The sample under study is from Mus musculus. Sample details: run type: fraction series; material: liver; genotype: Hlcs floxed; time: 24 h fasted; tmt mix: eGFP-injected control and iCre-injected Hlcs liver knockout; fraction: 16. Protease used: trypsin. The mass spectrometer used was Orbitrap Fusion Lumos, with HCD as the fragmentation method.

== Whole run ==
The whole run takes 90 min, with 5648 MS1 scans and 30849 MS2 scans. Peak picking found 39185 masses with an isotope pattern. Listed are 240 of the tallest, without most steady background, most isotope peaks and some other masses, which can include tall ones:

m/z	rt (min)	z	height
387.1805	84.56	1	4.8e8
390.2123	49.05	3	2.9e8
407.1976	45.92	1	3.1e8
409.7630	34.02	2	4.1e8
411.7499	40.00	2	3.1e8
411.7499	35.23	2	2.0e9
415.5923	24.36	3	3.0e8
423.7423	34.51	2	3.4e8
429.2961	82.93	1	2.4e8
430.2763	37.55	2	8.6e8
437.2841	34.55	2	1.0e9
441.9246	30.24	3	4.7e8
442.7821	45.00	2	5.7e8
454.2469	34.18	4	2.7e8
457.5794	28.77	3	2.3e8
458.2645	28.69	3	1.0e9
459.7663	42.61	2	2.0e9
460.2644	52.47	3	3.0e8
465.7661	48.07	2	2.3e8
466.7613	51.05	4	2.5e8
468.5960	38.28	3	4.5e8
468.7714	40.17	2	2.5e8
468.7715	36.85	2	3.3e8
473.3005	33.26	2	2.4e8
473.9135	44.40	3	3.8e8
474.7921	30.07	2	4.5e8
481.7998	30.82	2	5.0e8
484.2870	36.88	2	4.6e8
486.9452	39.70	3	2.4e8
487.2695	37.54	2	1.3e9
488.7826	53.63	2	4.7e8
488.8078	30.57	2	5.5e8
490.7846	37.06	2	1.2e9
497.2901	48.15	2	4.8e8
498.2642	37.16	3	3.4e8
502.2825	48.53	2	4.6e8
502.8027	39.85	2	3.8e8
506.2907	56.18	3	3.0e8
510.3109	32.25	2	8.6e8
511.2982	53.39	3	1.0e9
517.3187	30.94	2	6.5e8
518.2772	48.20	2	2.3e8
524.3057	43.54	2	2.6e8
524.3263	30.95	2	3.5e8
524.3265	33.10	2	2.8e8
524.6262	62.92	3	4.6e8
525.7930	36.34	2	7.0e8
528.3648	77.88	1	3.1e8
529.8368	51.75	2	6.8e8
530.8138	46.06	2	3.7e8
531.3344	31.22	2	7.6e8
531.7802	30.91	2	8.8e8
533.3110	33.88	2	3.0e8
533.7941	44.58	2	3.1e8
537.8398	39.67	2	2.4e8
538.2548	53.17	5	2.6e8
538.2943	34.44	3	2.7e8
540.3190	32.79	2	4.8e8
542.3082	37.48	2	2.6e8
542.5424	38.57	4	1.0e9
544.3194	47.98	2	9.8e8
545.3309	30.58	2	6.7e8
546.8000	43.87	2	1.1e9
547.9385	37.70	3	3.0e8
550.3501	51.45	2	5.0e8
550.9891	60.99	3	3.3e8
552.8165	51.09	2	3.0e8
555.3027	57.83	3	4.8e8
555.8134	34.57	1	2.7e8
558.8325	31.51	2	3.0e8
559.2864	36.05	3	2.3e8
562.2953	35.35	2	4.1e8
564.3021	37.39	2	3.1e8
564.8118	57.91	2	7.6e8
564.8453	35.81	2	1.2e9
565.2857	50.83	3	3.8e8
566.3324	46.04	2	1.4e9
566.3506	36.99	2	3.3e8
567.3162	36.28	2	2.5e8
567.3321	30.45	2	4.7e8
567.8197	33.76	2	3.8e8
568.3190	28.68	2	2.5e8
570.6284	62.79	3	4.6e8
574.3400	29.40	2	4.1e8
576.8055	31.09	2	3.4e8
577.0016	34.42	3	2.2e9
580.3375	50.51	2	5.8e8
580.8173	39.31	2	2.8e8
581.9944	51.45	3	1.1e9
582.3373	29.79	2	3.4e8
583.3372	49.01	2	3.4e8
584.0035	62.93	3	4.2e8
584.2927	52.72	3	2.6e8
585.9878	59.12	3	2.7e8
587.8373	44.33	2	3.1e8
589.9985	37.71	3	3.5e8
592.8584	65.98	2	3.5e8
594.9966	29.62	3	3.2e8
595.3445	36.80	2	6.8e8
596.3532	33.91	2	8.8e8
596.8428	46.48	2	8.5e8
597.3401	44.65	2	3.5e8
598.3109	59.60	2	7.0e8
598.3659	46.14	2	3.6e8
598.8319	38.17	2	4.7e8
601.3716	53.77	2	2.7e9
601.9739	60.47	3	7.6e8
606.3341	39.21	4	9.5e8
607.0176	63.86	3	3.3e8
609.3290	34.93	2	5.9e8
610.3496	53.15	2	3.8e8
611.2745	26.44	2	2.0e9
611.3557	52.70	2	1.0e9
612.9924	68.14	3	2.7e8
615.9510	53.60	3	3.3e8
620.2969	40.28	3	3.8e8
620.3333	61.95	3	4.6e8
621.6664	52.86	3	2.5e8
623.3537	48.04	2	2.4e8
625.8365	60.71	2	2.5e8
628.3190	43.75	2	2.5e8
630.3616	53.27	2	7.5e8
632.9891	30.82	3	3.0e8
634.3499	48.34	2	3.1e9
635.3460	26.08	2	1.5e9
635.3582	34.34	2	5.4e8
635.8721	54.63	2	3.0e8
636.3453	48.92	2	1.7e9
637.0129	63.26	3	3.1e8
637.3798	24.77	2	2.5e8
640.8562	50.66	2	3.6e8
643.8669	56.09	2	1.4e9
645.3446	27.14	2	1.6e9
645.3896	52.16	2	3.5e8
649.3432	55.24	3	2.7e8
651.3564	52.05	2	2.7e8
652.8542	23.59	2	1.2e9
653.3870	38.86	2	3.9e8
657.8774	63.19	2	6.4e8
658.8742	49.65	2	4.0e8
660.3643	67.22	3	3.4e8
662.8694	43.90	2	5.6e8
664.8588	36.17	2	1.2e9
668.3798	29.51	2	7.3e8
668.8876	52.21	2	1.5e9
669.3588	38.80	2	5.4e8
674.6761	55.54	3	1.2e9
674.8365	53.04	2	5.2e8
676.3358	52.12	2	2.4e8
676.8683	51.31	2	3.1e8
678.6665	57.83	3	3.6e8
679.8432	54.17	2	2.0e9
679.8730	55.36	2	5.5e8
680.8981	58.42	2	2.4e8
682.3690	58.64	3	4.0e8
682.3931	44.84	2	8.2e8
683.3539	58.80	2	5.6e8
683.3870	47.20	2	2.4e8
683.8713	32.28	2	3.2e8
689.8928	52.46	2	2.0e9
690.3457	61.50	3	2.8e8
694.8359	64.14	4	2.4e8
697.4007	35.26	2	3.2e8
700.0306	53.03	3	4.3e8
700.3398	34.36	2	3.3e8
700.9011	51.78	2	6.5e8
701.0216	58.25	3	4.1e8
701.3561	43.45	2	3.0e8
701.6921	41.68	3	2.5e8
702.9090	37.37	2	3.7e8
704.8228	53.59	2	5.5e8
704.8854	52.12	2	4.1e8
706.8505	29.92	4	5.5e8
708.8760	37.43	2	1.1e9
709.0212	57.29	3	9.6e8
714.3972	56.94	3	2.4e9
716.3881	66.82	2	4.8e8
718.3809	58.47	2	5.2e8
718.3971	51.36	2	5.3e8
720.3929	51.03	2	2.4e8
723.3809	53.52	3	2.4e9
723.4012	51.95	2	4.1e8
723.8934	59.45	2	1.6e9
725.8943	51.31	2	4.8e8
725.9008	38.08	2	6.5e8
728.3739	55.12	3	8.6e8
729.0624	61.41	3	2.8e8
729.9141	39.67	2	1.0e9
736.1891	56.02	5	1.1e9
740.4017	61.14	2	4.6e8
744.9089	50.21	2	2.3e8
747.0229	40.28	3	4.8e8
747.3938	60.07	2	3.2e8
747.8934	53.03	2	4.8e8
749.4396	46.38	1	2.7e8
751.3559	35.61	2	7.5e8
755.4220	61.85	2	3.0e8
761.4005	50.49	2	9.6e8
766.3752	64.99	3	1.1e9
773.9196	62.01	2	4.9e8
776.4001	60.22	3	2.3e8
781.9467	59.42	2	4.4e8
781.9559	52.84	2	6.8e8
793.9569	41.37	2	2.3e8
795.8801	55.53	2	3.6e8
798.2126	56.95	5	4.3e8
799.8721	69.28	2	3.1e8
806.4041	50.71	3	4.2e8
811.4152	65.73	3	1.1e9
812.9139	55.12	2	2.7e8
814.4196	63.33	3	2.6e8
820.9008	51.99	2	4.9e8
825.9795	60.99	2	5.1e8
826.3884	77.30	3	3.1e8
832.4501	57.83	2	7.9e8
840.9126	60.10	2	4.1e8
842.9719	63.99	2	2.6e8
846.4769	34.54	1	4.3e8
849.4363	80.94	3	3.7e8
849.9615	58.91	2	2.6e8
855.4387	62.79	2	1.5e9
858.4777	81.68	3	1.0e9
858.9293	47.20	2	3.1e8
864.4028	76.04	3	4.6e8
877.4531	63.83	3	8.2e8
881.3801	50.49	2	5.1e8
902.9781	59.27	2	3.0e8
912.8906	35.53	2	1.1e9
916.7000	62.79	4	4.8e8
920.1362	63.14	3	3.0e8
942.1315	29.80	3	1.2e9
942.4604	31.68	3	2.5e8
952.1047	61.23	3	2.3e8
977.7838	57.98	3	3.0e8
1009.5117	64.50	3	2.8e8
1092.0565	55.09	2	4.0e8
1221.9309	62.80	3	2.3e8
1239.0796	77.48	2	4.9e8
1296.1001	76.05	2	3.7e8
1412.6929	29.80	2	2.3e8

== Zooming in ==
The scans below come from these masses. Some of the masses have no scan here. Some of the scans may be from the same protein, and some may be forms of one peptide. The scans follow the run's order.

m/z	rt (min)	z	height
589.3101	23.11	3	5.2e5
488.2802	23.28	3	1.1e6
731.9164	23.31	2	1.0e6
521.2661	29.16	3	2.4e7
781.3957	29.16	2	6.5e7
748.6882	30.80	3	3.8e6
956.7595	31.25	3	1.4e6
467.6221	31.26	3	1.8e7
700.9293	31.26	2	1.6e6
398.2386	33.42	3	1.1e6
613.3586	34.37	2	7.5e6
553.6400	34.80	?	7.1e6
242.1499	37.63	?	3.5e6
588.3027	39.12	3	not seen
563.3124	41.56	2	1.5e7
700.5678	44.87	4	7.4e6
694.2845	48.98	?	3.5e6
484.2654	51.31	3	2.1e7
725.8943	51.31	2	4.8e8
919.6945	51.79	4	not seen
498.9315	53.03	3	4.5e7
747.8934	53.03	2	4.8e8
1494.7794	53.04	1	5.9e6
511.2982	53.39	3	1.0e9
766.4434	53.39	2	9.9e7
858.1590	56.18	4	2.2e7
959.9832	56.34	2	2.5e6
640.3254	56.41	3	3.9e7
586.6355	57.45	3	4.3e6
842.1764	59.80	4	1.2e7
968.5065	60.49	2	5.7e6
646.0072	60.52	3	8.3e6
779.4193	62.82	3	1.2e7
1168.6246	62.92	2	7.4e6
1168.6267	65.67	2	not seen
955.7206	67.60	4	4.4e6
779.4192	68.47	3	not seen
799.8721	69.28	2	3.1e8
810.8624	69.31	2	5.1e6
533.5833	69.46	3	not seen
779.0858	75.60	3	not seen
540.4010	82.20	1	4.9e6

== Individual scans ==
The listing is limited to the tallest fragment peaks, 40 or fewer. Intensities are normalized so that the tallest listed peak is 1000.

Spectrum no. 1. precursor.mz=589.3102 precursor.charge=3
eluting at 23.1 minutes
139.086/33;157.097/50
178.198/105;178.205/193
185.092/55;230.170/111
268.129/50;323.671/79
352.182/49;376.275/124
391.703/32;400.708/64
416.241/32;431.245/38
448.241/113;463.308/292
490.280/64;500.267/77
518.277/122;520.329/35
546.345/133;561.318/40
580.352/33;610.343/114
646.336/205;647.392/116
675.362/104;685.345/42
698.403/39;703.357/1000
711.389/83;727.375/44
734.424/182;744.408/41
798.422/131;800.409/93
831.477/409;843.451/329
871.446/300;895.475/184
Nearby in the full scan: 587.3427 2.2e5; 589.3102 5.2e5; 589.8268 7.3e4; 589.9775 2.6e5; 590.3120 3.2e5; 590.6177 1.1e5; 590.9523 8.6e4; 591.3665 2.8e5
Likeliest peptide: [+229.1629]-GGSSAGGPAPSTM[+15.9949]SK[+229.1629]
Confidence: confident
Annotated peaks: 157.097 int(PS-CO); 185.092 int(PS); 230.170 whole tag; 376.275 y1; 416.241 y6-CH4SO²⁺; 431.245 b3; 448.241 y6²⁺; 463.308 y2; 490.280 a4; 500.267 b4-H2O; 518.277 b4; 546.345 y3-CH4SO; 610.343 y3; 646.336 b6; 647.392 y4-CH4SO; 675.362 a7; 685.345 b7-H2O; 703.357 b7; 711.389 y4; 734.424 y5-CH4SO; 798.422 y5; 800.409 b8; 831.477 y6-CH4SO; 843.451 a9; 871.446 b9; 895.475 y6

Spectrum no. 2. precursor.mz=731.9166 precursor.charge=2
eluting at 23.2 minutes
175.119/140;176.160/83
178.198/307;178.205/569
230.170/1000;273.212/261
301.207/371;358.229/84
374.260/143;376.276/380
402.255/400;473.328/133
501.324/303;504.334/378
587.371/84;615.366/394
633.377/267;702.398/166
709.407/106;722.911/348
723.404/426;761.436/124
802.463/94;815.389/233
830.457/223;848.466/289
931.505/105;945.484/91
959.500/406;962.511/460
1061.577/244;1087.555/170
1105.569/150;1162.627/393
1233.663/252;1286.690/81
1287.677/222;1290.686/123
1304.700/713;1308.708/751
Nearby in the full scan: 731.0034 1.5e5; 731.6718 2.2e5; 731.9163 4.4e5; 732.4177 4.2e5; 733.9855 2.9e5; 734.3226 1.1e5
Likeliest peptide: [+229.1629]-ATVNSQEQK[+229.1629]
Confidence: confident
Annotated peaks: 230.170 whole tag; 273.212 a1; 301.207 b1; 374.260 a2; 376.276 y1; 402.255 b2; 473.328 a3; 501.324 b3; 504.334 y2; 587.371 a4; 615.366 b4; 633.377 y3; 702.398 b5; 722.911 parent-H2O²⁺; 723.404 parent-NH3²⁺; 761.436 y4; 802.463 a6; 830.457 b6; 848.466 y5; 931.505 a7; 945.484 y6-NH3; 959.500 b7; 962.511 y6; 1061.577 y7; 1087.555 b8; 1162.627 y8

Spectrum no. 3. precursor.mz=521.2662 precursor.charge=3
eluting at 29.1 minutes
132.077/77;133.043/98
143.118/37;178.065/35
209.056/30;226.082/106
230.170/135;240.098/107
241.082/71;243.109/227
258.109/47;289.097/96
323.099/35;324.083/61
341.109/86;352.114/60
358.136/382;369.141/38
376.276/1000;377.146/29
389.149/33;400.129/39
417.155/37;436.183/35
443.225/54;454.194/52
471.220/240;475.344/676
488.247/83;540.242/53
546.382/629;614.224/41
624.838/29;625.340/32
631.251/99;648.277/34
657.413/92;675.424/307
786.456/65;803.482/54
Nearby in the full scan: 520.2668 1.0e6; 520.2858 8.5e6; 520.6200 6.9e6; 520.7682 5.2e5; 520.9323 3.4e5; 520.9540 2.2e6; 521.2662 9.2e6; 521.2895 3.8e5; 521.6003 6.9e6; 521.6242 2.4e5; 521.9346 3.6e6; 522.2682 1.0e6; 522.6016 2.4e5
Likeliest peptide: NQDLC[+57.0215]QQEAVK[+229.1629]
Confidence: confident
Annotated peaks: 133.043 C(cam) immonium; 226.082 b2-NH3; 230.170 whole tag; 240.098 int(QE-H2O); 243.109 b2; 258.109 int(QE); 289.097 int(C[+57.0215]Q); 341.109 b3-NH3; 358.136 b3; 376.276 y1; 389.149 int(DLC[+57.0215]); 417.155 int(C[+57.0215]QQ); 443.225 a4; 454.194 b4-NH3; 471.220 b4; 475.344 y2; 546.382 y3; 614.224 b5-NH3; 631.251 b5; 657.413 y4-H2O; 675.424 y4; 786.456 y5-NH3; 803.482 y5

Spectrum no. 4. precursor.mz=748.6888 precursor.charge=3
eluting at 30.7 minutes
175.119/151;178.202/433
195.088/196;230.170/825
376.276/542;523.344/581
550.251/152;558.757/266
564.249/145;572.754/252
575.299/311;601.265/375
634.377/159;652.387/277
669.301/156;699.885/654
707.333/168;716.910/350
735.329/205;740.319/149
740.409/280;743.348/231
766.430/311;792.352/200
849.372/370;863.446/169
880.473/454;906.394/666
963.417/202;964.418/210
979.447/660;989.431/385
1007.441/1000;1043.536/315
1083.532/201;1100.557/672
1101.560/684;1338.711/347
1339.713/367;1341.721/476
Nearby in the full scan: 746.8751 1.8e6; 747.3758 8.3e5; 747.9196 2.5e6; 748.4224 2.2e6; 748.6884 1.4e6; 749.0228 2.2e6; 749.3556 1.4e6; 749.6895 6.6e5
Likeliest peptide: [+229.1629]-GSSNC[+57.0215]GGGTHGYNNEFK[+229.1629]
Confidence: confident
Annotated peaks: 195.088 int(HG); 230.170 whole tag; 376.276 y1; 523.344 y2; 572.754 b10²⁺; 575.299 b4; 601.265 b11²⁺; 634.377 y3-H2O; 652.387 y3; 707.333 a5; 735.329 b5; 766.430 y4; 792.352 b6; 849.372 b7; 863.446 y5-NH3; 880.473 y5; 906.394 b8; 979.447 a9; 989.431 b9-H2O; 1007.441 b9; 1043.536 y6; 1083.532 y7-NH3; 1100.557 y7; 1101.560 y7 M+1

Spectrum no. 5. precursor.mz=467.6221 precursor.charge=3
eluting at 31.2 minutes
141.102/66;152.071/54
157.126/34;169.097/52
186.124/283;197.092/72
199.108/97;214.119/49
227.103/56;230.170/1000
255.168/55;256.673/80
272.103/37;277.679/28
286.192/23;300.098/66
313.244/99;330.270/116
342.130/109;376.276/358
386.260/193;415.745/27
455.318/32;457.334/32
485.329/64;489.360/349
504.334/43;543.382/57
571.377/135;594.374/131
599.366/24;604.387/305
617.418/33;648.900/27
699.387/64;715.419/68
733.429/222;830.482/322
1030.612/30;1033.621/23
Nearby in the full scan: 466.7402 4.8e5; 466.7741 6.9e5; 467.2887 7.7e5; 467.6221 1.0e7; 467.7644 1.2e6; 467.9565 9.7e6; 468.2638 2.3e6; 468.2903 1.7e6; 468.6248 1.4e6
Likeliest peptide: NVK[+229.1629]PEDIK[+229.1629]
Confidence: confident
Annotated peaks: 186.124 a2; 197.092 b2-NH3; 199.108 int(PE-CO); 214.119 b2; 227.103 int(PE); 230.170 whole tag; 277.679 b3-NH3²⁺; 286.192 b3²⁺; 342.130 int(PED); 376.276 y1; 415.745 y5²⁺; 455.318 int(K[+229.1629]P); 457.334 int(VK[+229.1629]); 489.360 y2; 543.382 a3; 571.377 b3; 594.374 y6²⁺; 604.387 y3; 699.387 int(K[+229.1629]PED); 715.419 y4-H2O; 733.429 y4; 830.482 y5

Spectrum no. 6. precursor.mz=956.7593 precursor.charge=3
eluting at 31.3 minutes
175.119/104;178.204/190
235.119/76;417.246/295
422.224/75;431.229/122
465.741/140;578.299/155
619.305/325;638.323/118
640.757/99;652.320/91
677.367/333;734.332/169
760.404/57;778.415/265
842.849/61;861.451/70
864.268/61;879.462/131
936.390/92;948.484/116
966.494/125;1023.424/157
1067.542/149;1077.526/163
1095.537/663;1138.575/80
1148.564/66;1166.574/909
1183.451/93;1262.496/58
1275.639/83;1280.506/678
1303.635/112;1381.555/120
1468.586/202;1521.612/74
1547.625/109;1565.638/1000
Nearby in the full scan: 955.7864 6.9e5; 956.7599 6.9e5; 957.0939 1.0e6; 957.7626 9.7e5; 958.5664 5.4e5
Likeliest peptide: [+229.1629]-SSSSVTTSEAHPSTPC[+57.0215]SSDDSDLER
Confidence: confident
Annotated peaks: 175.119 y1; 235.119 int(HP); 417.246 y3; 578.299 b4; 619.305 y5; 640.757 y11²⁺; 652.320 b11²⁺; 677.367 b5; 734.332 y6; 760.404 b6-H2O; 778.415 b6; 842.849 y15-H2O²⁺; 861.451 b7-H2O; 879.462 b7; 936.390 y8; 948.484 b8-H2O; 966.494 b8; 1023.424 y9; 1067.542 a9; 1077.526 b9-H2O; 1095.537 b9; 1138.575 a10; 1148.564 b10-H2O; 1166.574 b10; 1183.451 y10; 1262.496 y11-H2O; 1275.639 a11; 1280.506 y11; 1303.635 b11; 1381.555 y12; 1468.586 y13; 1547.625 y14-H2O; 1565.638 y14

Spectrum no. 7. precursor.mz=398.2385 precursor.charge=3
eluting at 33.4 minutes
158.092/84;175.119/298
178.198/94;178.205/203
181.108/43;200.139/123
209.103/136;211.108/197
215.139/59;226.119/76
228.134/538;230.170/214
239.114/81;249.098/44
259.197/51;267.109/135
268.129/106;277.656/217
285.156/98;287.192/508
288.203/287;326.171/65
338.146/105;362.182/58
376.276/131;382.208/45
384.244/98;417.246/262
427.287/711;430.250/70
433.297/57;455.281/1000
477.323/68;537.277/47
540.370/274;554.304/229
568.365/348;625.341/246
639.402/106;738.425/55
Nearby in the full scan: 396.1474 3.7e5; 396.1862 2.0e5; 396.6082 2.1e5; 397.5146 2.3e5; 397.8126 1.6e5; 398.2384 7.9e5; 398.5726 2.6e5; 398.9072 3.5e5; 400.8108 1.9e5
Likeliest peptide: [+229.1629]-GPALAHELR
Confidence: confident
Annotated peaks: 158.092 y1-NH3; 175.119 y1; 181.108 int(AH-CO); 209.103 int(AH); 230.170 whole tag; 239.114 int(HE-CO); 249.098 int(HE-H2O); 259.197 a1; 267.109 int(HE); 277.656 y4²⁺; 287.192 b1; 288.203 y2; 338.146 int(AHE); 384.244 b2; 417.246 y3; 427.287 a3; 455.281 b3; 537.277 y4-NH3; 540.370 a4; 554.304 y4; 568.365 b4; 625.341 y5; 639.402 b5; 738.425 y6

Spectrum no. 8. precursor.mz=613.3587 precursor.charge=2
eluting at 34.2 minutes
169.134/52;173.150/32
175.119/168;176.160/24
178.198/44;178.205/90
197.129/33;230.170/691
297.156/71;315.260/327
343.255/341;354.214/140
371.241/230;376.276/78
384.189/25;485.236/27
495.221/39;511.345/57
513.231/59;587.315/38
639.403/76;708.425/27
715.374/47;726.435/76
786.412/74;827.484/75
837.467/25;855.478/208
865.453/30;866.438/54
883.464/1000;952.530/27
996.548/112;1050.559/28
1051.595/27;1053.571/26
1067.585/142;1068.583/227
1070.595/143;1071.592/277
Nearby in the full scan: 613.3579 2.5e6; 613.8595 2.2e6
Likeliest peptide: [+229.1629]-LPAQSEPVR
Confidence: confident
Annotated peaks: 169.134 int(PV-CO); 175.119 y1; 197.129 int(PV); 230.170 whole tag; 297.156 int(PAQ); 315.260 a1; 343.255 b1; 354.214 y3-NH3; 371.241 y3; 384.189 int(PAQS); 511.345 b3; 513.231 int(PAQSE); 587.315 y5; 639.403 b4; 708.425 b5-H2O; 715.374 y6; 726.435 b5; 786.412 y7; 827.484 a6; 837.467 b6-H2O; 855.478 b6; 865.453 y8-H2O; 866.438 y8-NH3; 883.464 y8; 952.530 b7; 1051.595 b8

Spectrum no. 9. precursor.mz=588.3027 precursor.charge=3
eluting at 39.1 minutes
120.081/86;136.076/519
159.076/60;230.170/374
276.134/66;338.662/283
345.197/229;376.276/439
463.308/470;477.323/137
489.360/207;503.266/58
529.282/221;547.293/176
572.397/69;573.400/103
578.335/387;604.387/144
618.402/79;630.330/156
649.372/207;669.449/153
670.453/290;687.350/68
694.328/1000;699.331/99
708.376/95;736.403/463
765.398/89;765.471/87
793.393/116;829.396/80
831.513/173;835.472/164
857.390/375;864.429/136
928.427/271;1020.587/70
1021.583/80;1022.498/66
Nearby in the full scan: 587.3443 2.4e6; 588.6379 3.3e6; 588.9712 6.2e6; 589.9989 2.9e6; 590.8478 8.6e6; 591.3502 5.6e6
Likeliest peptide: [+229.1629]-DTTM[+15.9949]YAVSADSK[+229.1629]
Confidence: confident
Annotated peaks: 136.076 Y immonium; 159.076 int(SA); 230.170 whole tag; 345.197 b1; 376.276 y1; 463.308 y2; 529.282 b3-H2O; 547.293 b3; 578.335 y3; 630.330 b4-CH4SO; 649.372 y4; 694.328 b4; 736.403 y5; 793.393 b5-CH4SO; 829.396 a5; 835.472 y6; 857.390 b5; 864.429 b6-CH4SO; 928.427 b6

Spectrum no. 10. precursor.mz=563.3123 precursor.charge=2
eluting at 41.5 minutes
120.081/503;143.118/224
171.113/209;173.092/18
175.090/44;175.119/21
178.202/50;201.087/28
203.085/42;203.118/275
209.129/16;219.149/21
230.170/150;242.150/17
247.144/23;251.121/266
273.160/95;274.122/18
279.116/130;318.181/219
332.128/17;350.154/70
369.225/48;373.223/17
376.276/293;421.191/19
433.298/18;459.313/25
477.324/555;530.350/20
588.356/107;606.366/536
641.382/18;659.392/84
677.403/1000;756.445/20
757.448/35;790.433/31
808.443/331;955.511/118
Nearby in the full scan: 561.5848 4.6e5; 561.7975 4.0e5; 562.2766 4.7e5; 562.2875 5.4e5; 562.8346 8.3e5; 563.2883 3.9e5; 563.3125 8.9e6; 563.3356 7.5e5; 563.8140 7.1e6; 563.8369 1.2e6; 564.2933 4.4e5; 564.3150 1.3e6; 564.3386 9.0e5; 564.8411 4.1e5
Likeliest peptide: AVFMAETK[+229.1629]
Confidence: confident
Annotated peaks: 120.081 F immonium; 143.118 a2; 171.113 b2; 173.092 int(AE-CO); 175.090 int(MA-CO); 201.087 int(AE); 203.085 int(MA); 219.149 int(VF-CO); 230.170 whole tag; 247.144 int(VF); 251.121 int(FM-CO); 279.116 int(FM); 318.181 b3; 332.128 int(MAE); 350.154 int(FMA); 376.276 y1; 459.313 y2-H2O; 477.324 y2; 588.356 y3-H2O; 606.366 y3; 659.392 y4-H2O; 677.403 y4; 790.433 y5-H2O; 808.443 y5; 955.511 y6

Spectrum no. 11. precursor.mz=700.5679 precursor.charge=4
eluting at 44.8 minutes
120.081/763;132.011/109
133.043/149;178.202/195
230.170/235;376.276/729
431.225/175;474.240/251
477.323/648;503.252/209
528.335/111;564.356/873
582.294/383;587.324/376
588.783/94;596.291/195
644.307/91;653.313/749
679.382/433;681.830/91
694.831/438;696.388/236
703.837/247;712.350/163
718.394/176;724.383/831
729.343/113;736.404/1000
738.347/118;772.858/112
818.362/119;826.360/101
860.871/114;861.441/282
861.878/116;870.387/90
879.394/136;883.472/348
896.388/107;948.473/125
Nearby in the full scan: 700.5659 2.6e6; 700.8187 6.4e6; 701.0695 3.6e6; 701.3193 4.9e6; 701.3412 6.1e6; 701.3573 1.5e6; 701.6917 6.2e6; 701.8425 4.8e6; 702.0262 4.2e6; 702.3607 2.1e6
Likeliest peptide: not identified

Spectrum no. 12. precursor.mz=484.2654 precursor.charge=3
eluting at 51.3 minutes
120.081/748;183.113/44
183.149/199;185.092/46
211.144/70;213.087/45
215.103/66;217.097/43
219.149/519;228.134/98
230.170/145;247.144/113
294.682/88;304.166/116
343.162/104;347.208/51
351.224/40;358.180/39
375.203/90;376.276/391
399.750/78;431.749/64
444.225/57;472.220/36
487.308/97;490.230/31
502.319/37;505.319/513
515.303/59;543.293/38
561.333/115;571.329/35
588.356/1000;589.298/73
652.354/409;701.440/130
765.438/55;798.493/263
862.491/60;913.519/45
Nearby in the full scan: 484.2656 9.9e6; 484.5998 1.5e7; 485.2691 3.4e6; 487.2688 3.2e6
Likeliest peptide: FVGAVDPIM[+15.9949]EK[+229.1629]
Confidence: confident
Annotated peaks: 120.081 F immonium; 183.149 int(PI-CO); 185.092 int(DP-CO); 211.144 int(PI); 213.087 int(DP); 215.103 int(VD); 219.149 a2; 228.134 int(VGA); 230.170 whole tag; 247.144 b2; 304.166 b3; 343.162 int(GAVD); 347.208 a4; 358.180 int(PIM[+15.9949]); 375.203 b4; 376.276 y1; 399.750 y5-CH4SO²⁺; 431.749 y5²⁺; 487.308 y2-H2O; 505.319 y2; 588.356 y3-CH4SO; 589.298 b6; 652.354 y3; 701.440 y4-CH4SO; 765.438 y4; 798.493 y5-CH4SO; 862.491 y5; 913.519 y6-CH4SO

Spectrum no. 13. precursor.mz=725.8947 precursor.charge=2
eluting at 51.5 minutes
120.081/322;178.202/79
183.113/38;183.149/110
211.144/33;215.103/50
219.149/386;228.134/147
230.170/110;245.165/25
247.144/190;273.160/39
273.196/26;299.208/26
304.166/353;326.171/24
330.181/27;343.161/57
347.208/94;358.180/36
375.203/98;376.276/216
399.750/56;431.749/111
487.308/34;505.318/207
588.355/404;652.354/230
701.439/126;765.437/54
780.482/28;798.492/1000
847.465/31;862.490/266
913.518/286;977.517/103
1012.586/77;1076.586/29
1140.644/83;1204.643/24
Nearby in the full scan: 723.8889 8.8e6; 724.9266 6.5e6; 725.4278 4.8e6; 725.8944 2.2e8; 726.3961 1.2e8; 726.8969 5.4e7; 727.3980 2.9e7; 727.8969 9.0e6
Same neutral mass as scan 12, in a different charge state and at about the same time. Recurring here: scan 12's b3, b4, y1, y2, y3, y4, y5 and y5²⁺.
Likeliest peptide: FVGAVDPIM[+15.9949]EK[+229.1629]
Confidence: confident
Annotated peaks: 120.081 F immonium; 183.149 int(PI-CO); 211.144 int(PI); 215.103 int(VD); 219.149 a2; 228.134 int(VGA); 230.170 whole tag; 247.144 b2; 304.166 b3; 326.171 int(DPI); 343.161 int(GAVD); 347.208 a4; 358.180 int(PIM[+15.9949]); 375.203 b4; 376.276 y1; 399.750 y5-CH4SO²⁺; 431.749 y5²⁺; 487.308 y2-H2O; 505.318 y2; 588.355 y3-CH4SO; 652.354 y3; 701.439 y4-CH4SO; 765.437 y4; 798.492 y5-CH4SO; 862.490 y5; 913.518 y6-CH4SO; 977.517 y6; 1012.586 y7-CH4SO; 1076.586 y7; 1140.644 y9-CH4SO; 1204.643 y9

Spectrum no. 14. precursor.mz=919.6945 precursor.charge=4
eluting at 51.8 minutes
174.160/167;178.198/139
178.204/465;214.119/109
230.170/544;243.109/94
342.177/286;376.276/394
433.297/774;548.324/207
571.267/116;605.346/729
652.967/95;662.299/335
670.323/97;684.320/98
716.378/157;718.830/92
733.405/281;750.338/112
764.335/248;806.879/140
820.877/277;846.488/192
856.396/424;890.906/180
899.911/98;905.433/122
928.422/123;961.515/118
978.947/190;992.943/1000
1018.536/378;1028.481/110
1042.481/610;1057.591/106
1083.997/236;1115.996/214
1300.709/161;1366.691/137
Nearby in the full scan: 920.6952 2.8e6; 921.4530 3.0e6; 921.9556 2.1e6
Likeliest peptide: [+229.1629]-C[+57.0215]NVSNTHTSHC[+57.0215]LASGEVM[+15.9949]VNTLGDLQGN[+0.9840]GK[+229.1629]
Confidence: confident
Annotated peaks: 214.119 int(NV); 230.170 whole tag; 376.276 y1; 433.297 y2; 548.324 y3; 571.267 b13³⁺; 605.346 y4; 662.299 b16³⁺; 684.320 b10²⁺; 716.378 y5-NH3; 733.405 y5; 764.335 b11²⁺; 820.877 b12²⁺; 846.488 y6; 856.396 b13²⁺; 890.906 b14-H2O²⁺; 899.911 b14²⁺; 905.433 b6; 928.422 b15²⁺; 961.515 y7; 992.943 b16²⁺; 1018.536 y8; 1115.996 b18²⁺

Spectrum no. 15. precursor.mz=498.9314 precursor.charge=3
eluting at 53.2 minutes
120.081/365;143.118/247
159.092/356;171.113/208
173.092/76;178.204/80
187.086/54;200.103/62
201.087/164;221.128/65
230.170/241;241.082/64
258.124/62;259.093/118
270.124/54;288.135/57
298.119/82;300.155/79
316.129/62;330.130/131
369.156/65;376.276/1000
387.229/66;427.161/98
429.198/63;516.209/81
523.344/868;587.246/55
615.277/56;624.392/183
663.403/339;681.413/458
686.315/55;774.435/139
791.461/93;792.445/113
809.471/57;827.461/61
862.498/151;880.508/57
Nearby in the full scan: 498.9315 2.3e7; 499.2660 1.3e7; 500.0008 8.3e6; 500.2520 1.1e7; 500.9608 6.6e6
Likeliest peptide: VAEEWAQGTFK[+229.1629]
Confidence: confident
Annotated peaks: 120.081 F immonium; 143.118 a2; 159.092 W immonium; 171.113 b2; 173.092 int(AE-CO); 200.103 int(AQ); 201.087 int(AE); 230.170 whole tag; 241.082 int(EE-H2O); 258.124 int(WA); 259.093 int(EE); 288.135 int(EW-CO); 298.119 int(EW-H2O); 300.155 b3; 316.129 int(EW); 330.130 int(AEE); 376.276 y1; 429.198 b4; 516.209 int(AEEW); 523.344 y2; 615.277 b5; 624.392 y3; 663.403 y4-H2O; 681.413 y4; 686.315 b6; 791.461 y5-H2O; 792.445 y5-NH3; 809.471 y5; 862.498 y6-H2O; 880.508 y6

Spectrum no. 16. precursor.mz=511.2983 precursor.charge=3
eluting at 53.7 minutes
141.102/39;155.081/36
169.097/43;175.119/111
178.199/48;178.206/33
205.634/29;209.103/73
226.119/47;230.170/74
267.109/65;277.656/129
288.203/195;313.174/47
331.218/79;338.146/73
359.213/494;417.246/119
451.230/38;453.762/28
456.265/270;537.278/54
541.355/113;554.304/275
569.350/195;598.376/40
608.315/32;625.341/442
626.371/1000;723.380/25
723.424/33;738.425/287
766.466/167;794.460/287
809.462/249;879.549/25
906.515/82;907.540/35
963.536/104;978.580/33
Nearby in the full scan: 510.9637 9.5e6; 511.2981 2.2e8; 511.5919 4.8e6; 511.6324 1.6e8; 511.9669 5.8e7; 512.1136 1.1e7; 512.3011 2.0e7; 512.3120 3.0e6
Against scan 7, the neutral mass is about 339.18 Da heavier. The peaks in common include that scan's y1, y2, y3, y4, y4²⁺, y5 and y6. Moved by the same mass: scan 7's b1 to 626.371 (b4 here), b2 to 723.424 (b5 here), b3 to 794.460 (b6 here), b4 to 907.540 (b7 here), b5 to 978.580 (b8 here).
Likeliest peptide: [+229.1629]-EPLGPALAHELR
Confidence: confident
Annotated peaks: 141.102 int(PA-CO); 155.081 int(GP); 169.097 int(PA); 175.119 y1; 209.103 int(AH); 226.119 int(GPA); 230.170 whole tag; 267.109 int(HE); 277.656 y4²⁺; 288.203 y2; 313.174 y5²⁺; 331.218 a1; 338.146 int(AHE); 359.213 b1; 417.246 y3; 451.230 int(LAHE); 453.762 y8²⁺; 456.265 b2; 537.278 y4-NH3; 541.355 a3; 554.304 y4; 569.350 b3; 598.376 a4; 608.315 y5-NH3; 625.341 y5; 626.371 b4; 723.424 b5; 738.425 y6; 766.466 a6; 794.460 b6; 809.462 y7; 879.549 a7; 906.515 y8; 907.540 b7; 963.536 y9; 978.580 b8

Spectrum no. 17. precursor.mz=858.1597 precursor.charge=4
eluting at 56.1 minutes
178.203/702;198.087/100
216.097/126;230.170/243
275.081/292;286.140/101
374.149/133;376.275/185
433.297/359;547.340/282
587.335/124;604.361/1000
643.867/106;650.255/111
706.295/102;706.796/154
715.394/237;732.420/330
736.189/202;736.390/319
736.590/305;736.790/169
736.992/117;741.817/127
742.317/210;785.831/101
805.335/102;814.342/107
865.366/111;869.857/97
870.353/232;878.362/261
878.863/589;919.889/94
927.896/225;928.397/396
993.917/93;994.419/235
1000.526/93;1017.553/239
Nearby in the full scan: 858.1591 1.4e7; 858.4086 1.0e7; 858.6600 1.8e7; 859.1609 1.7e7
Likeliest peptide: C[+57.0215]NVSNTHTSHC[+57.0215]LASGEVMVNTLGDLQGNGK[+229.1629]
Confidence: probable
Annotated peaks: 198.087 int(NT-H2O); 216.097 int(NT); 230.170 whole tag; 275.081 b2; 286.140 int(GEV); 374.149 b3; 376.275 y1; 433.297 y2; 547.340 y3; 587.335 y4-NH3; 604.361 y4; 706.295 b12²⁺; 706.796 b12²⁺ M+1; 715.394 y5-NH3; 732.420 y5; 741.817 b13²⁺; 742.317 b13²⁺ M+1; 805.335 b15-NH3²⁺; 878.362 b16²⁺; 927.896 b17²⁺; 928.397 b17²⁺ M+1; 1000.526 y8-NH3; 1017.553 y8

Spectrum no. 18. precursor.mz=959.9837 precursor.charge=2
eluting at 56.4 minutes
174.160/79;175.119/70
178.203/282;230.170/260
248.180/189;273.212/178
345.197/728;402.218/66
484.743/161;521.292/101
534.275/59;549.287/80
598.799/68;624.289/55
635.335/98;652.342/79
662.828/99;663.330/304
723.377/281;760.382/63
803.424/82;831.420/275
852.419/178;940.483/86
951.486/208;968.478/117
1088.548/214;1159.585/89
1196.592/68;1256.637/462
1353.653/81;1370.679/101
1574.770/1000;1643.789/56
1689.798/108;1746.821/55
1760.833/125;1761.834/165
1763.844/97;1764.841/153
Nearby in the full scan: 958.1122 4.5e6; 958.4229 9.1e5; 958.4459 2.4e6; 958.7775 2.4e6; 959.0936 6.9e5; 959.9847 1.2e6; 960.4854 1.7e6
Likeliest peptide: [+229.1629]-DGFNPAHVEAGLYGSR
Confidence: confident
Annotated peaks: 175.119 y1; 230.170 whole tag; 345.197 b1; 402.218 b2; 521.292 a3; 534.275 b8²⁺; 549.287 b3; 598.799 b9²⁺; 635.335 a4; 652.342 y6; 662.828 b11²⁺; 663.330 b4; 723.377 y7; 760.382 b5; 803.424 a6; 831.420 b6; 852.419 y8; 940.483 a7; 951.486 y9; 968.478 b7; 1088.548 y10; 1159.585 y11; 1196.592 b9; 1256.637 y12; 1353.653 y13-NH3; 1370.679 y13; 1574.770 y15

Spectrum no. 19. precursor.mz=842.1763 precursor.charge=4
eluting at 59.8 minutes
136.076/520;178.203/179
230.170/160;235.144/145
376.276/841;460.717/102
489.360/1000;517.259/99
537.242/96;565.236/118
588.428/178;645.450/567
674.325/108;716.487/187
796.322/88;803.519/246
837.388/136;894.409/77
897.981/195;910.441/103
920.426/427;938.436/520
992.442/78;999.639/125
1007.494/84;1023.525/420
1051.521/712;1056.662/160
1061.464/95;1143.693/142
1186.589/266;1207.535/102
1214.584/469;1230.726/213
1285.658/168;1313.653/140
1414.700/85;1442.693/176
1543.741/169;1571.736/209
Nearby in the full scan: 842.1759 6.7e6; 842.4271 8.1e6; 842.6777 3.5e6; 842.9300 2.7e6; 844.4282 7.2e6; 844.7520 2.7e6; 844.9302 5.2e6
Likeliest peptide: ADRPSFYTIYVEEPDSAGHSSGPVSAGVIK[+229.1629]
Confidence: confident
Annotated peaks: 136.076 Y immonium; 230.170 whole tag; 376.276 y1; 460.717 b8-H2O²⁺; 489.360 y2; 517.259 b9-H2O²⁺; 565.236 int(PDSAGH); 588.428 y3; 645.450 y4; 674.325 b6; 716.487 y5; 803.519 y6; 837.388 b7; 897.981 y17²⁺; 910.441 a8; 920.426 b8-H2O; 938.436 b8; 999.639 y8; 1023.525 a9; 1051.521 b9; 1056.662 y9; 1143.693 y10; 1186.589 a10; 1214.584 b10; 1230.726 y11; 1285.658 a11; 1313.653 b11; 1414.700 a12; 1442.693 b12; 1543.741 a13; 1571.736 b13

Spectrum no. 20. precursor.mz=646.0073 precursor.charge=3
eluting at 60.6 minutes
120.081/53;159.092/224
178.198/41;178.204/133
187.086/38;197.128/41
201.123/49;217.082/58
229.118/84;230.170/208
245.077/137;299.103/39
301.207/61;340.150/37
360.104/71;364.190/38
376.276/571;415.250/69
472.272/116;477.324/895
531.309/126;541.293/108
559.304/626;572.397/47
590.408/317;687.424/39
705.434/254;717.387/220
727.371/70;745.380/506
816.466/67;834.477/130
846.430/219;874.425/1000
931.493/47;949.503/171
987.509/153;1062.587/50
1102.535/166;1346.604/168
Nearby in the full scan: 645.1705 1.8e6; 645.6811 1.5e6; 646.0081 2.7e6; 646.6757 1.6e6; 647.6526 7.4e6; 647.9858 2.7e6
Likeliest peptide: [+229.1629]-ANGSWELDEDLTK[+229.1629]
Confidence: confident
Annotated peaks: 159.092 W immonium; 201.123 int(LD-CO); 217.082 int(DE-CO); 229.118 int(LD); 230.170 whole tag; 245.077 int(DE); 301.207 b1; 360.104 int(DED); 376.276 y1; 415.250 b2; 472.272 b3; 477.324 y2; 531.309 a4; 541.293 b4-H2O; 559.304 b4; 572.397 y3-H2O; 590.408 y3; 687.424 y4-H2O; 705.434 y4; 717.387 a5; 727.371 b5-H2O; 745.380 b5; 816.466 y5-H2O; 834.477 y5; 846.430 a6; 874.425 b6; 931.493 y6-H2O; 949.503 y6; 987.509 b7; 1062.587 y7; 1102.535 b8; 1346.604 b10

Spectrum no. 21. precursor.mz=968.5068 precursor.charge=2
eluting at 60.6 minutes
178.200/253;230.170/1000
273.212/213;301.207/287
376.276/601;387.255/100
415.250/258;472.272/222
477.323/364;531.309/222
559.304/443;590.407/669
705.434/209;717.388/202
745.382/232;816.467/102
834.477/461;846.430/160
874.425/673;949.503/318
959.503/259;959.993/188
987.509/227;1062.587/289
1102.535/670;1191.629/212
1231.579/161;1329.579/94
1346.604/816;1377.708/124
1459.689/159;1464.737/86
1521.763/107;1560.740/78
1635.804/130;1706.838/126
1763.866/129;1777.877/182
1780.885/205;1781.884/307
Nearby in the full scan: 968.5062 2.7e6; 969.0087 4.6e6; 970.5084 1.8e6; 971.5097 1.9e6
Same neutral mass as scan 20, in a different charge state and at about the same time. The peaks in common include that scan's b10, y1, y2, y3, y4, y5, y6 and y7.
Likeliest peptide: [+229.1629]-ANGSWELDEDLTK[+229.1629]
Confidence: confident
Annotated peaks: 230.170 whole tag; 273.212 a1; 301.207 b1; 376.276 y1; 387.255 a2; 415.250 b2; 472.272 b3; 477.323 y2; 531.309 a4; 559.304 b4; 590.407 y3; 705.434 y4; 717.388 a5; 745.382 b5; 816.467 y5-H2O; 834.477 y5; 846.430 a6; 874.425 b6; 949.503 y6; 959.503 parent-H2O²⁺; 959.993 parent-NH3²⁺; 987.509 b7; 1062.587 y7; 1102.535 b8; 1191.629 y8; 1231.579 b9; 1329.579 b10-NH3; 1346.604 b10; 1377.708 y9; 1459.689 b11; 1464.737 y10; 1521.763 y11; 1560.740 b12; 1635.804 y12

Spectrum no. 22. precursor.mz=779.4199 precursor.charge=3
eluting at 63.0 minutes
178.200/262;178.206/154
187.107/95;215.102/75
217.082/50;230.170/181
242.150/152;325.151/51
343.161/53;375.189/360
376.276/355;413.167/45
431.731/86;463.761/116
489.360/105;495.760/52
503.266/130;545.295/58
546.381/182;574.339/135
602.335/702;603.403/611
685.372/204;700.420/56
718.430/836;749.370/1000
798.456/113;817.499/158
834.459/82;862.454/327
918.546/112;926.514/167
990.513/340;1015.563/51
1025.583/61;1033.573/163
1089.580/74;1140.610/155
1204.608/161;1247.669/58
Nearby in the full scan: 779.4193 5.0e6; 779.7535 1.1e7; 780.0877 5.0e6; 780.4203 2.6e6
Likeliest peptide: [+229.1629]-EGSVM[+15.9949]LQVDVDTVN[+0.9840]GGLK[+229.1629]
Confidence: confident
Annotated peaks: 187.107 int(SV); 215.102 int(VD); 217.082 int(DT); 230.170 whole tag; 242.150 int(LQ); 343.161 int(QVD); 376.276 y1; 489.360 y2; 503.266 b3; 546.381 y3; 574.339 a4; 602.335 b4; 603.403 y4; 685.372 b5-CH4SO; 718.430 y5; 749.370 b5; 798.456 b6-CH4SO; 817.499 y6; 834.459 a6; 862.454 b6; 918.546 y7; 926.514 b7-CH4SO; 990.513 b7; 1015.563 y8-H2O; 1025.583 b8-CH4SO; 1033.573 y8; 1089.580 b8; 1140.610 b9-CH4SO; 1204.608 b9; 1247.669 y10

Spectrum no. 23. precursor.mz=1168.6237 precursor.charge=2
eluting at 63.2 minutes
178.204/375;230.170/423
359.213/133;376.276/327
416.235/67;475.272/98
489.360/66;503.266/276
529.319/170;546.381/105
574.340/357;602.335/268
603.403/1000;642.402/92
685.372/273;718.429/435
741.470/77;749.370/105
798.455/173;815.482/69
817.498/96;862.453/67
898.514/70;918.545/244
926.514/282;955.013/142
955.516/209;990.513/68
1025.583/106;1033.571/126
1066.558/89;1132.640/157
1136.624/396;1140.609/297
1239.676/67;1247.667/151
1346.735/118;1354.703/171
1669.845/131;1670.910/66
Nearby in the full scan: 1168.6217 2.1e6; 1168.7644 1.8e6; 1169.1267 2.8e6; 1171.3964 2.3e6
Same neutral mass as scan 22, at another charge and at about the same time. Recurring here: scan 22's y2, y3, y4, y5, y6, y7, y8 and y10.
Likeliest peptide: [+229.1629]-EGSVM[+15.9949]LQVDVDTVN[+0.9840]GGLK[+229.1629]
Confidence: confident
Annotated peaks: 230.170 whole tag; 359.213 b1; 376.276 y1; 416.235 b2; 475.272 a3; 489.360 y2; 503.266 b3; 546.381 y3; 574.340 a4; 602.335 b4; 603.403 y4; 685.372 b5-CH4SO; 718.429 y5; 749.370 b5; 798.455 b6-CH4SO; 817.498 y6; 862.453 b6; 918.545 y7; 926.514 b7-CH4SO; 990.513 b7; 1025.583 b8-CH4SO; 1033.571 y8; 1132.640 y9; 1136.624 parent-CH4SO²⁺; 1140.609 b9-CH4SO; 1239.676 b10-CH4SO; 1247.667 y10; 1346.735 y11; 1354.703 b11-CH4SO; 1669.845 b14-CH4SO; 1670.910 y14-CH4SO

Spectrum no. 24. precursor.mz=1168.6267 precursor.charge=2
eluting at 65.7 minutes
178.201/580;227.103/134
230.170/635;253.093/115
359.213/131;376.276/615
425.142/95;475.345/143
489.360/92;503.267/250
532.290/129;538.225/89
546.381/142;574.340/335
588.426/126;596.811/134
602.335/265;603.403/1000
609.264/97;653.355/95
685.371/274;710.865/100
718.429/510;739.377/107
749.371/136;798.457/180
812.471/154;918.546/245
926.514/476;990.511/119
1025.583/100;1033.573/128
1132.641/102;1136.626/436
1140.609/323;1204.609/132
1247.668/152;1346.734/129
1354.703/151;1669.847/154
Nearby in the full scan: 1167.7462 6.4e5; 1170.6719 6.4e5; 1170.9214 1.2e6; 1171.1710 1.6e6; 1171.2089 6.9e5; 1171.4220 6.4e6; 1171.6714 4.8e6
The same neutral mass as scan 22, at another charge, but 3 min later. Recurring here: that scan's y1, y2, y3, y4, y5, y7, y8 and y10.
Likeliest peptide: [+229.1629]-EGSVM[+15.9949]LQVDVDTVN[+0.9840]GGLK[+229.1629]
Confidence: confident
Annotated peaks: 230.170 whole tag; 359.213 b1; 376.276 y1; 489.360 y2; 503.267 b3; 546.381 y3; 574.340 a4; 602.335 b4; 603.403 y4; 685.371 b5-CH4SO; 718.429 y5; 749.371 b5; 798.457 b6-CH4SO; 918.546 y7; 926.514 b7-CH4SO; 990.511 b7; 1025.583 b8-CH4SO; 1033.573 y8; 1132.641 y9; 1136.626 parent-CH4SO²⁺; 1140.609 b9-CH4SO; 1204.609 b9; 1247.668 y10; 1346.734 y11; 1354.703 b11-CH4SO; 1669.847 b14-CH4SO

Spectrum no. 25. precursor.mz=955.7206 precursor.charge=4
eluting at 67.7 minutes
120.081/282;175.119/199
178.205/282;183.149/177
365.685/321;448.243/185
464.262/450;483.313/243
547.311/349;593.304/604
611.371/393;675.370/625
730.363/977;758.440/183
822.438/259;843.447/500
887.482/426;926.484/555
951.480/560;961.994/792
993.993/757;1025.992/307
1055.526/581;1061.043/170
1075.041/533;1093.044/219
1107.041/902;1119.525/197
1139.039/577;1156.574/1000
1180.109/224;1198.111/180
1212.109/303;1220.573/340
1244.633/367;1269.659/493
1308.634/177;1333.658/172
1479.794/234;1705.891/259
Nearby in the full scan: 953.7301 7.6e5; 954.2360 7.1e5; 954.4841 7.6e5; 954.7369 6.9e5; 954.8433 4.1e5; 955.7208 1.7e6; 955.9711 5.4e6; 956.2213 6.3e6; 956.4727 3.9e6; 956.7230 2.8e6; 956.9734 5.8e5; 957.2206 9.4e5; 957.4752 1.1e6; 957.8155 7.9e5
Likeliest peptide: [+229.1629]-M[+31.9898]AVQFELEDLNMRPDPEPLLTEM[+15.9949]IHEAAFR
Confidence: unlikely
Also possible: [+229.1629]-MAVQFELEDLNM[+31.9898]RPDPEPLLTEM[+15.9949]IHEAAFR (unlikely)
Annotated peaks, taking the likeliest candidate: 120.081 F immonium; 175.119 y1; 365.685 y6²⁺; 464.262 y4; 593.304 y5; 730.363 y6; 843.447 y7; 926.484 y8-CH4SO; 1025.992 b15²⁺; 1055.526 y9-CH4SO; 1119.525 y9; 1139.039 b17²⁺; 1156.574 y10-CH4SO; 1220.573 y10; 1269.659 y11-CH4SO; 1333.658 y11; 1479.794 y13-CH4SO; 1705.891 y15-CH4SO

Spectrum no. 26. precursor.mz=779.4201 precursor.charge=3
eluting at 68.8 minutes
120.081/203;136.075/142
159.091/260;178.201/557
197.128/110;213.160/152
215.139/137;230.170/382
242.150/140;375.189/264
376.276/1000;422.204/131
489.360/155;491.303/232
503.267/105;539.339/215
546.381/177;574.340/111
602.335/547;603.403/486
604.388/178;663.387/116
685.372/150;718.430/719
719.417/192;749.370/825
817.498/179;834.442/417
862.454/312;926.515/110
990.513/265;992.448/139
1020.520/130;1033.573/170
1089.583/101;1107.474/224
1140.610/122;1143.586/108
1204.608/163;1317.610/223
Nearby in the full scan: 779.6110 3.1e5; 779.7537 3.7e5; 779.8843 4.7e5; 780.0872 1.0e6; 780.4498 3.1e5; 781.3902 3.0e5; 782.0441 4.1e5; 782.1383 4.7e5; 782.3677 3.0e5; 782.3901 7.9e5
The same neutral mass as scan 24, in a different charge state, but 3 min later. Shared peaks include scan 24's b7, b9, y1, y2, y3, y4, y5 and y8.
Likeliest peptide: [+229.1629]-EGSVM[+15.9949]LQVDVDTVN[+0.9840]GGLK[+229.1629]
Confidence: confident
Annotated peaks: 230.170 whole tag; 242.150 int(LQ); 376.276 y1; 489.360 y2; 503.267 b3; 546.381 y3; 574.340 a4; 602.335 b4; 603.403 y4; 685.372 b5-CH4SO; 718.430 y5; 749.370 b5; 817.498 y6; 862.454 b6; 926.515 b7-CH4SO; 990.513 b7; 1033.573 y8; 1089.583 b8; 1140.610 b9-CH4SO; 1204.608 b9

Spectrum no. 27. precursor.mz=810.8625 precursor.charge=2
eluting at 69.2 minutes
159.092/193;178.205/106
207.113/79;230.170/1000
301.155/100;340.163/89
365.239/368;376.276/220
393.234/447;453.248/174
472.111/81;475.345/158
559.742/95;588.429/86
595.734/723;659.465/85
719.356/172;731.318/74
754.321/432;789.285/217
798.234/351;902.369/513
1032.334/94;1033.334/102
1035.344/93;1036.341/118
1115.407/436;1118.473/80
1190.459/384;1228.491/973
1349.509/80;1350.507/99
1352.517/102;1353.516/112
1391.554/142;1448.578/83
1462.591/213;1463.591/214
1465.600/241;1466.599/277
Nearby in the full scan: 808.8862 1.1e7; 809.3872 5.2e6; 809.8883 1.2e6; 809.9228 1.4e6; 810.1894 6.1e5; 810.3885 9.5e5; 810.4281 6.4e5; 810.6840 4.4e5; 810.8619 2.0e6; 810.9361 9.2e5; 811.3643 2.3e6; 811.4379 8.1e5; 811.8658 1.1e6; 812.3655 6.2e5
Likeliest peptide: [+229.1629]-YPGGDC[+57.0215]SSDIWI and a sodium ion in place of a proton (+21.982 Da), position not fixed by the fragments
Confidence: possible
Annotated peaks: 159.092 W immonium; 230.170 whole tag; 365.239 a1; 393.234 b1; 472.111 int(C[+57.0215]SSD[+21.9819]); 719.356 b5; 902.369 y7; 1190.459 b9; 1228.491 y11

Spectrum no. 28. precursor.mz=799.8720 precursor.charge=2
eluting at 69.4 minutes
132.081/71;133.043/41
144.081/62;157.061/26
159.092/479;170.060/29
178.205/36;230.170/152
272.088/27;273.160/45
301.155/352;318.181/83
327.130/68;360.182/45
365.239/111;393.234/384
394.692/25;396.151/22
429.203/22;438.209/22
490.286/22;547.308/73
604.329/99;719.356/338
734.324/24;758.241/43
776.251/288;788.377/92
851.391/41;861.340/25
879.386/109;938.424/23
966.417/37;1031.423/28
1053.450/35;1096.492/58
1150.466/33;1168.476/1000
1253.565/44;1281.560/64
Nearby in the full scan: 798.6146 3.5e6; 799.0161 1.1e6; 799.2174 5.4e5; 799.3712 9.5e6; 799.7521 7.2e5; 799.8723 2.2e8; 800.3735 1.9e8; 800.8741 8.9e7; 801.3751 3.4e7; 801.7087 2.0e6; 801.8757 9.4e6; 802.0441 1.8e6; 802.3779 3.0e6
Likeliest peptide: [+229.1629]-YPGGDC[+57.0215]SSDIWI
Confidence: confident
Annotated peaks: 133.043 C(cam) immonium; 159.092 W immonium; 230.170 whole tag; 318.181 y2; 327.130 int(PGGD); 365.239 a1; 393.234 b1; 490.286 b2; 547.308 b3; 604.329 b4; 719.356 b5; 851.391 a6; 879.386 b6; 938.424 a7; 966.417 b7; 1053.450 b8; 1150.466 b9-H2O; 1168.476 b9; 1253.565 a10; 1281.560 b10

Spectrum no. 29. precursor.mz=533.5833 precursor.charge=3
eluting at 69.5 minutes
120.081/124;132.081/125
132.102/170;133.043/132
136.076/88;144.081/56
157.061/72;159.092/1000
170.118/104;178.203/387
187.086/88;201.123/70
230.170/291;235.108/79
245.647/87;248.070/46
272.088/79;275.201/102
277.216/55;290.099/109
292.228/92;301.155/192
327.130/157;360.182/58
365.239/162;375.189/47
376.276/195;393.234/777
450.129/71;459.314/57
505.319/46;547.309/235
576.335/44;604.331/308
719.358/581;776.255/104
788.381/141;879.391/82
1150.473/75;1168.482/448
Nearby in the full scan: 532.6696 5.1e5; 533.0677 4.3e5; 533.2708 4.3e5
The same neutral mass as scan 28, at another charge and at about the same time. The peaks in common include that scan's b1, b3, b4, b5, b6 and b9.
Likeliest peptide: [+229.1629]-YPGGDC[+57.0215]SSDIWI
Confidence: confident
Annotated peaks: 132.102 y1; 133.043 C(cam) immonium; 136.076 Y immonium; 159.092 W immonium; 230.170 whole tag; 248.070 int(C[+57.0215]S); 272.088 int(SSD-H2O); 290.099 int(SSD); 327.130 int(PGGD); 365.239 a1; 393.234 b1; 450.129 int(DC[+57.0215]SS); 547.309 b3; 576.335 a4; 604.331 b4; 719.358 b5; 879.391 b6; 1150.473 b9-H2O; 1168.482 b9

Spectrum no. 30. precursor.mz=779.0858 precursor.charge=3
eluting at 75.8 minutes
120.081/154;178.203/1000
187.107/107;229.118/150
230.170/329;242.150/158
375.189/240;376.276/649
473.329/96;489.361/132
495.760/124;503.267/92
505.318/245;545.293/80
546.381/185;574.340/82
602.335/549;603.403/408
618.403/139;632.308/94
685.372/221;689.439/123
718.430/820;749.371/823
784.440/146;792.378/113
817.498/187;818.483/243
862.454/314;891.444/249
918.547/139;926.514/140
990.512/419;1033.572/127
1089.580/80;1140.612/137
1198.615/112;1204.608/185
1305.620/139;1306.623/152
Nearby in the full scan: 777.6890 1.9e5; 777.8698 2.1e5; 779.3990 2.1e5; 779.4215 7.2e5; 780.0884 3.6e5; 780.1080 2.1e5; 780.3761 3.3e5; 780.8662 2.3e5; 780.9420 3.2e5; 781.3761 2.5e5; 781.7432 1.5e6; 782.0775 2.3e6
Against scan 23, the neutral mass is about 1.00 Da lighter. The peaks in common include that scan's b4, b5, b6, b7, y1, y2, y3 and y4.
Likeliest peptide: [+229.1629]-EGSVM[+15.9949]LQVDVDTVNGGLK[+229.1629]
Confidence: probable
Annotated peaks: 230.170 whole tag; 376.276 y1; 489.361 y2; 503.267 b3; 546.381 y3; 574.340 a4; 602.335 b4; 603.403 y4; 685.372 b5-CH4SO; 749.371 b5; 862.454 b6; 926.514 b7-CH4SO; 990.512 b7; 1089.580 b8; 1140.612 b9-CH4SO; 1204.608 b9

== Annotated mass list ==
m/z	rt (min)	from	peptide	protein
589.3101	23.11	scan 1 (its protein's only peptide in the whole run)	[+229.1629]-GGSSAGGPAPSTM[+15.9949]SK[+229.1629]	Rpia (rests on one peptide)
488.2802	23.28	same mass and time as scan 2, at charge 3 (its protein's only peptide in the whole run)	[+229.1629]-ATVNSQEQK[+229.1629]	Map2k6 (rests on one peptide)
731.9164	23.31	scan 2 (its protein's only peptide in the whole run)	[+229.1629]-ATVNSQEQK[+229.1629]	Map2k6 (rests on one peptide)
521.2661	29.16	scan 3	NQDLC[+57.0215]QQEAVK[+229.1629]	Pdia5
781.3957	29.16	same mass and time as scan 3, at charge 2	NQDLC[+57.0215]QQEAVK[+229.1629]	Pdia5
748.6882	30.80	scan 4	[+229.1629]-GSSNC[+57.0215]GGGTHGYNNEFK[+229.1629]	Enpp3
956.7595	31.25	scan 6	[+229.1629]-SSSSVTTSEAHPSTPC[+57.0215]SSDDSDLER	Vasp
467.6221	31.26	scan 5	NVK[+229.1629]PEDIK[+229.1629]	Pmpca
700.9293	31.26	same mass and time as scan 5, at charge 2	NVK[+229.1629]PEDIK[+229.1629]	Pmpca
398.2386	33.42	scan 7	[+229.1629]-GPALAHELR	Selenbp2 (or a close relative)
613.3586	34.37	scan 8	[+229.1629]-LPAQSEPVR	Vasp
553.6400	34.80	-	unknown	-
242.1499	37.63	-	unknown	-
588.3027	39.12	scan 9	[+229.1629]-DTTM[+15.9949]YAVSADSK[+229.1629]	Pmpca
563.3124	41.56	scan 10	AVFMAETK[+229.1629]	Asl
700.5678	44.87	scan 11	unknown	-
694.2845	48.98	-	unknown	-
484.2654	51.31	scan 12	FVGAVDPIM[+15.9949]EK[+229.1629]	Asl
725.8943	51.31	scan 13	FVGAVDPIM[+15.9949]EK[+229.1629]	Asl
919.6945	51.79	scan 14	[+229.1629]-C[+57.0215]NVSNTHTSHC[+57.0215]LASGEVM[+15.9949]VNTLGDLQGN[+0.9840]GK[+229.1629]	Selenbp2
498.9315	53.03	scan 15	VAEEWAQGTFK[+229.1629]	Asl
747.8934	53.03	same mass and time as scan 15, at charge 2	VAEEWAQGTFK[+229.1629]	Asl
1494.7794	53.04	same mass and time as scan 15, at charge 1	VAEEWAQGTFK[+229.1629]	Asl
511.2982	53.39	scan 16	[+229.1629]-EPLGPALAHELR	Selenbp2 (or a close relative)
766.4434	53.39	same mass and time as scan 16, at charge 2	[+229.1629]-EPLGPALAHELR	Selenbp2 (or a close relative)
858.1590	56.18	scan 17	C[+57.0215]NVSNTHTSHC[+57.0215]LASGEVMVNTLGDLQGNGK[+229.1629]	Selenbp2
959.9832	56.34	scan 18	[+229.1629]-DGFNPAHVEAGLYGSR	Selenbp2 (or a close relative)
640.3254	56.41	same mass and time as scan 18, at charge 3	[+229.1629]-DGFNPAHVEAGLYGSR	Selenbp2 (or a close relative)
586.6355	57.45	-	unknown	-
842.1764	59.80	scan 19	ADRPSFYTIYVEEPDSAGHSSGPVSAGVIK[+229.1629]	Enpp3
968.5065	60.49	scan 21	[+229.1629]-ANGSWELDEDLTK[+229.1629]	Vwa5a
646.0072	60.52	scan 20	[+229.1629]-ANGSWELDEDLTK[+229.1629]	Vwa5a
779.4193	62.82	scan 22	[+229.1629]-EGSVM[+15.9949]LQVDVDTVN[+0.9840]GGLK[+229.1629]	Selenbp2
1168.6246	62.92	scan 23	[+229.1629]-EGSVM[+15.9949]LQVDVDTVN[+0.9840]GGLK[+229.1629]	Selenbp2
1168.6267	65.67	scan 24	[+229.1629]-EGSVM[+15.9949]LQVDVDTVN[+0.9840]GGLK[+229.1629]	Selenbp2
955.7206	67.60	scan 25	[+229.1629]-M[+31.9898]AVQFELEDLNMRPDPEPLLTEM[+15.9949]IHEAAFR (only a guess)	Pmpca, if the peptide is right
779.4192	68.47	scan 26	[+229.1629]-EGSVM[+15.9949]LQVDVDTVN[+0.9840]GGLK[+229.1629]	Selenbp2
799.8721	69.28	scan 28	[+229.1629]-YPGGDC[+57.0215]SSDIWI	Selenbp2 (or a close relative)
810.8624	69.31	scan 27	[+229.1629]-YPGGDC[+57.0215]SSDIWI plus a sodium ion in place of a proton (+21.982 Da), site not determined (only a guess)	Selenbp2 (or a close relative), if the peptide is right
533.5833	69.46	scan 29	[+229.1629]-YPGGDC[+57.0215]SSDIWI	Selenbp2 (or a close relative)
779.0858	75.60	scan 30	[+229.1629]-EGSVM[+15.9949]LQVDVDTVNGGLK[+229.1629]	Selenbp2
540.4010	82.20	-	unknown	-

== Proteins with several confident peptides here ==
- Scans 4 and 19: 2 peptides of Ectonucleotide pyrophosphatase/phosphodiesterase family member 3 (Enpp3, Q6DYE8). These scans cover residues 311-340 and 473-489 of its 874 residues.
- Scans 5 and 9: 2 peptides of Mitochondrial-processing peptidase subunit alpha (Pmpca, Q9DC61). These scans cover residues 146-157 and 470-477 of its 524 residues. Scan 25 may belong here too.
- Scans 6 and 8: 2 peptides of Vasodilator-stimulated phosphoprotein (Vasp, P70460). These scans cover residues 294-302 and 317-341 of its 375 residues.
- Scans 7, 14, 16, 17, 18, 22, 23, 24, 26, 28, 29 and 30: 6 peptides of Selenium-binding protein 2 (Selenbp2, Q63836). These scans cover residues 131-160, 212-227, 420-437 and 449-472 of its 472 residues. 4 of the peptides could also come from a close relative. Scan 27 may belong here too.
- Scans 10, 12, 13 and 15: 3 peptides of Argininosuccinate lyase (Asl, Q91YI0). These scans cover residues 13-23, 70-80 and 394-401 of its 464 residues.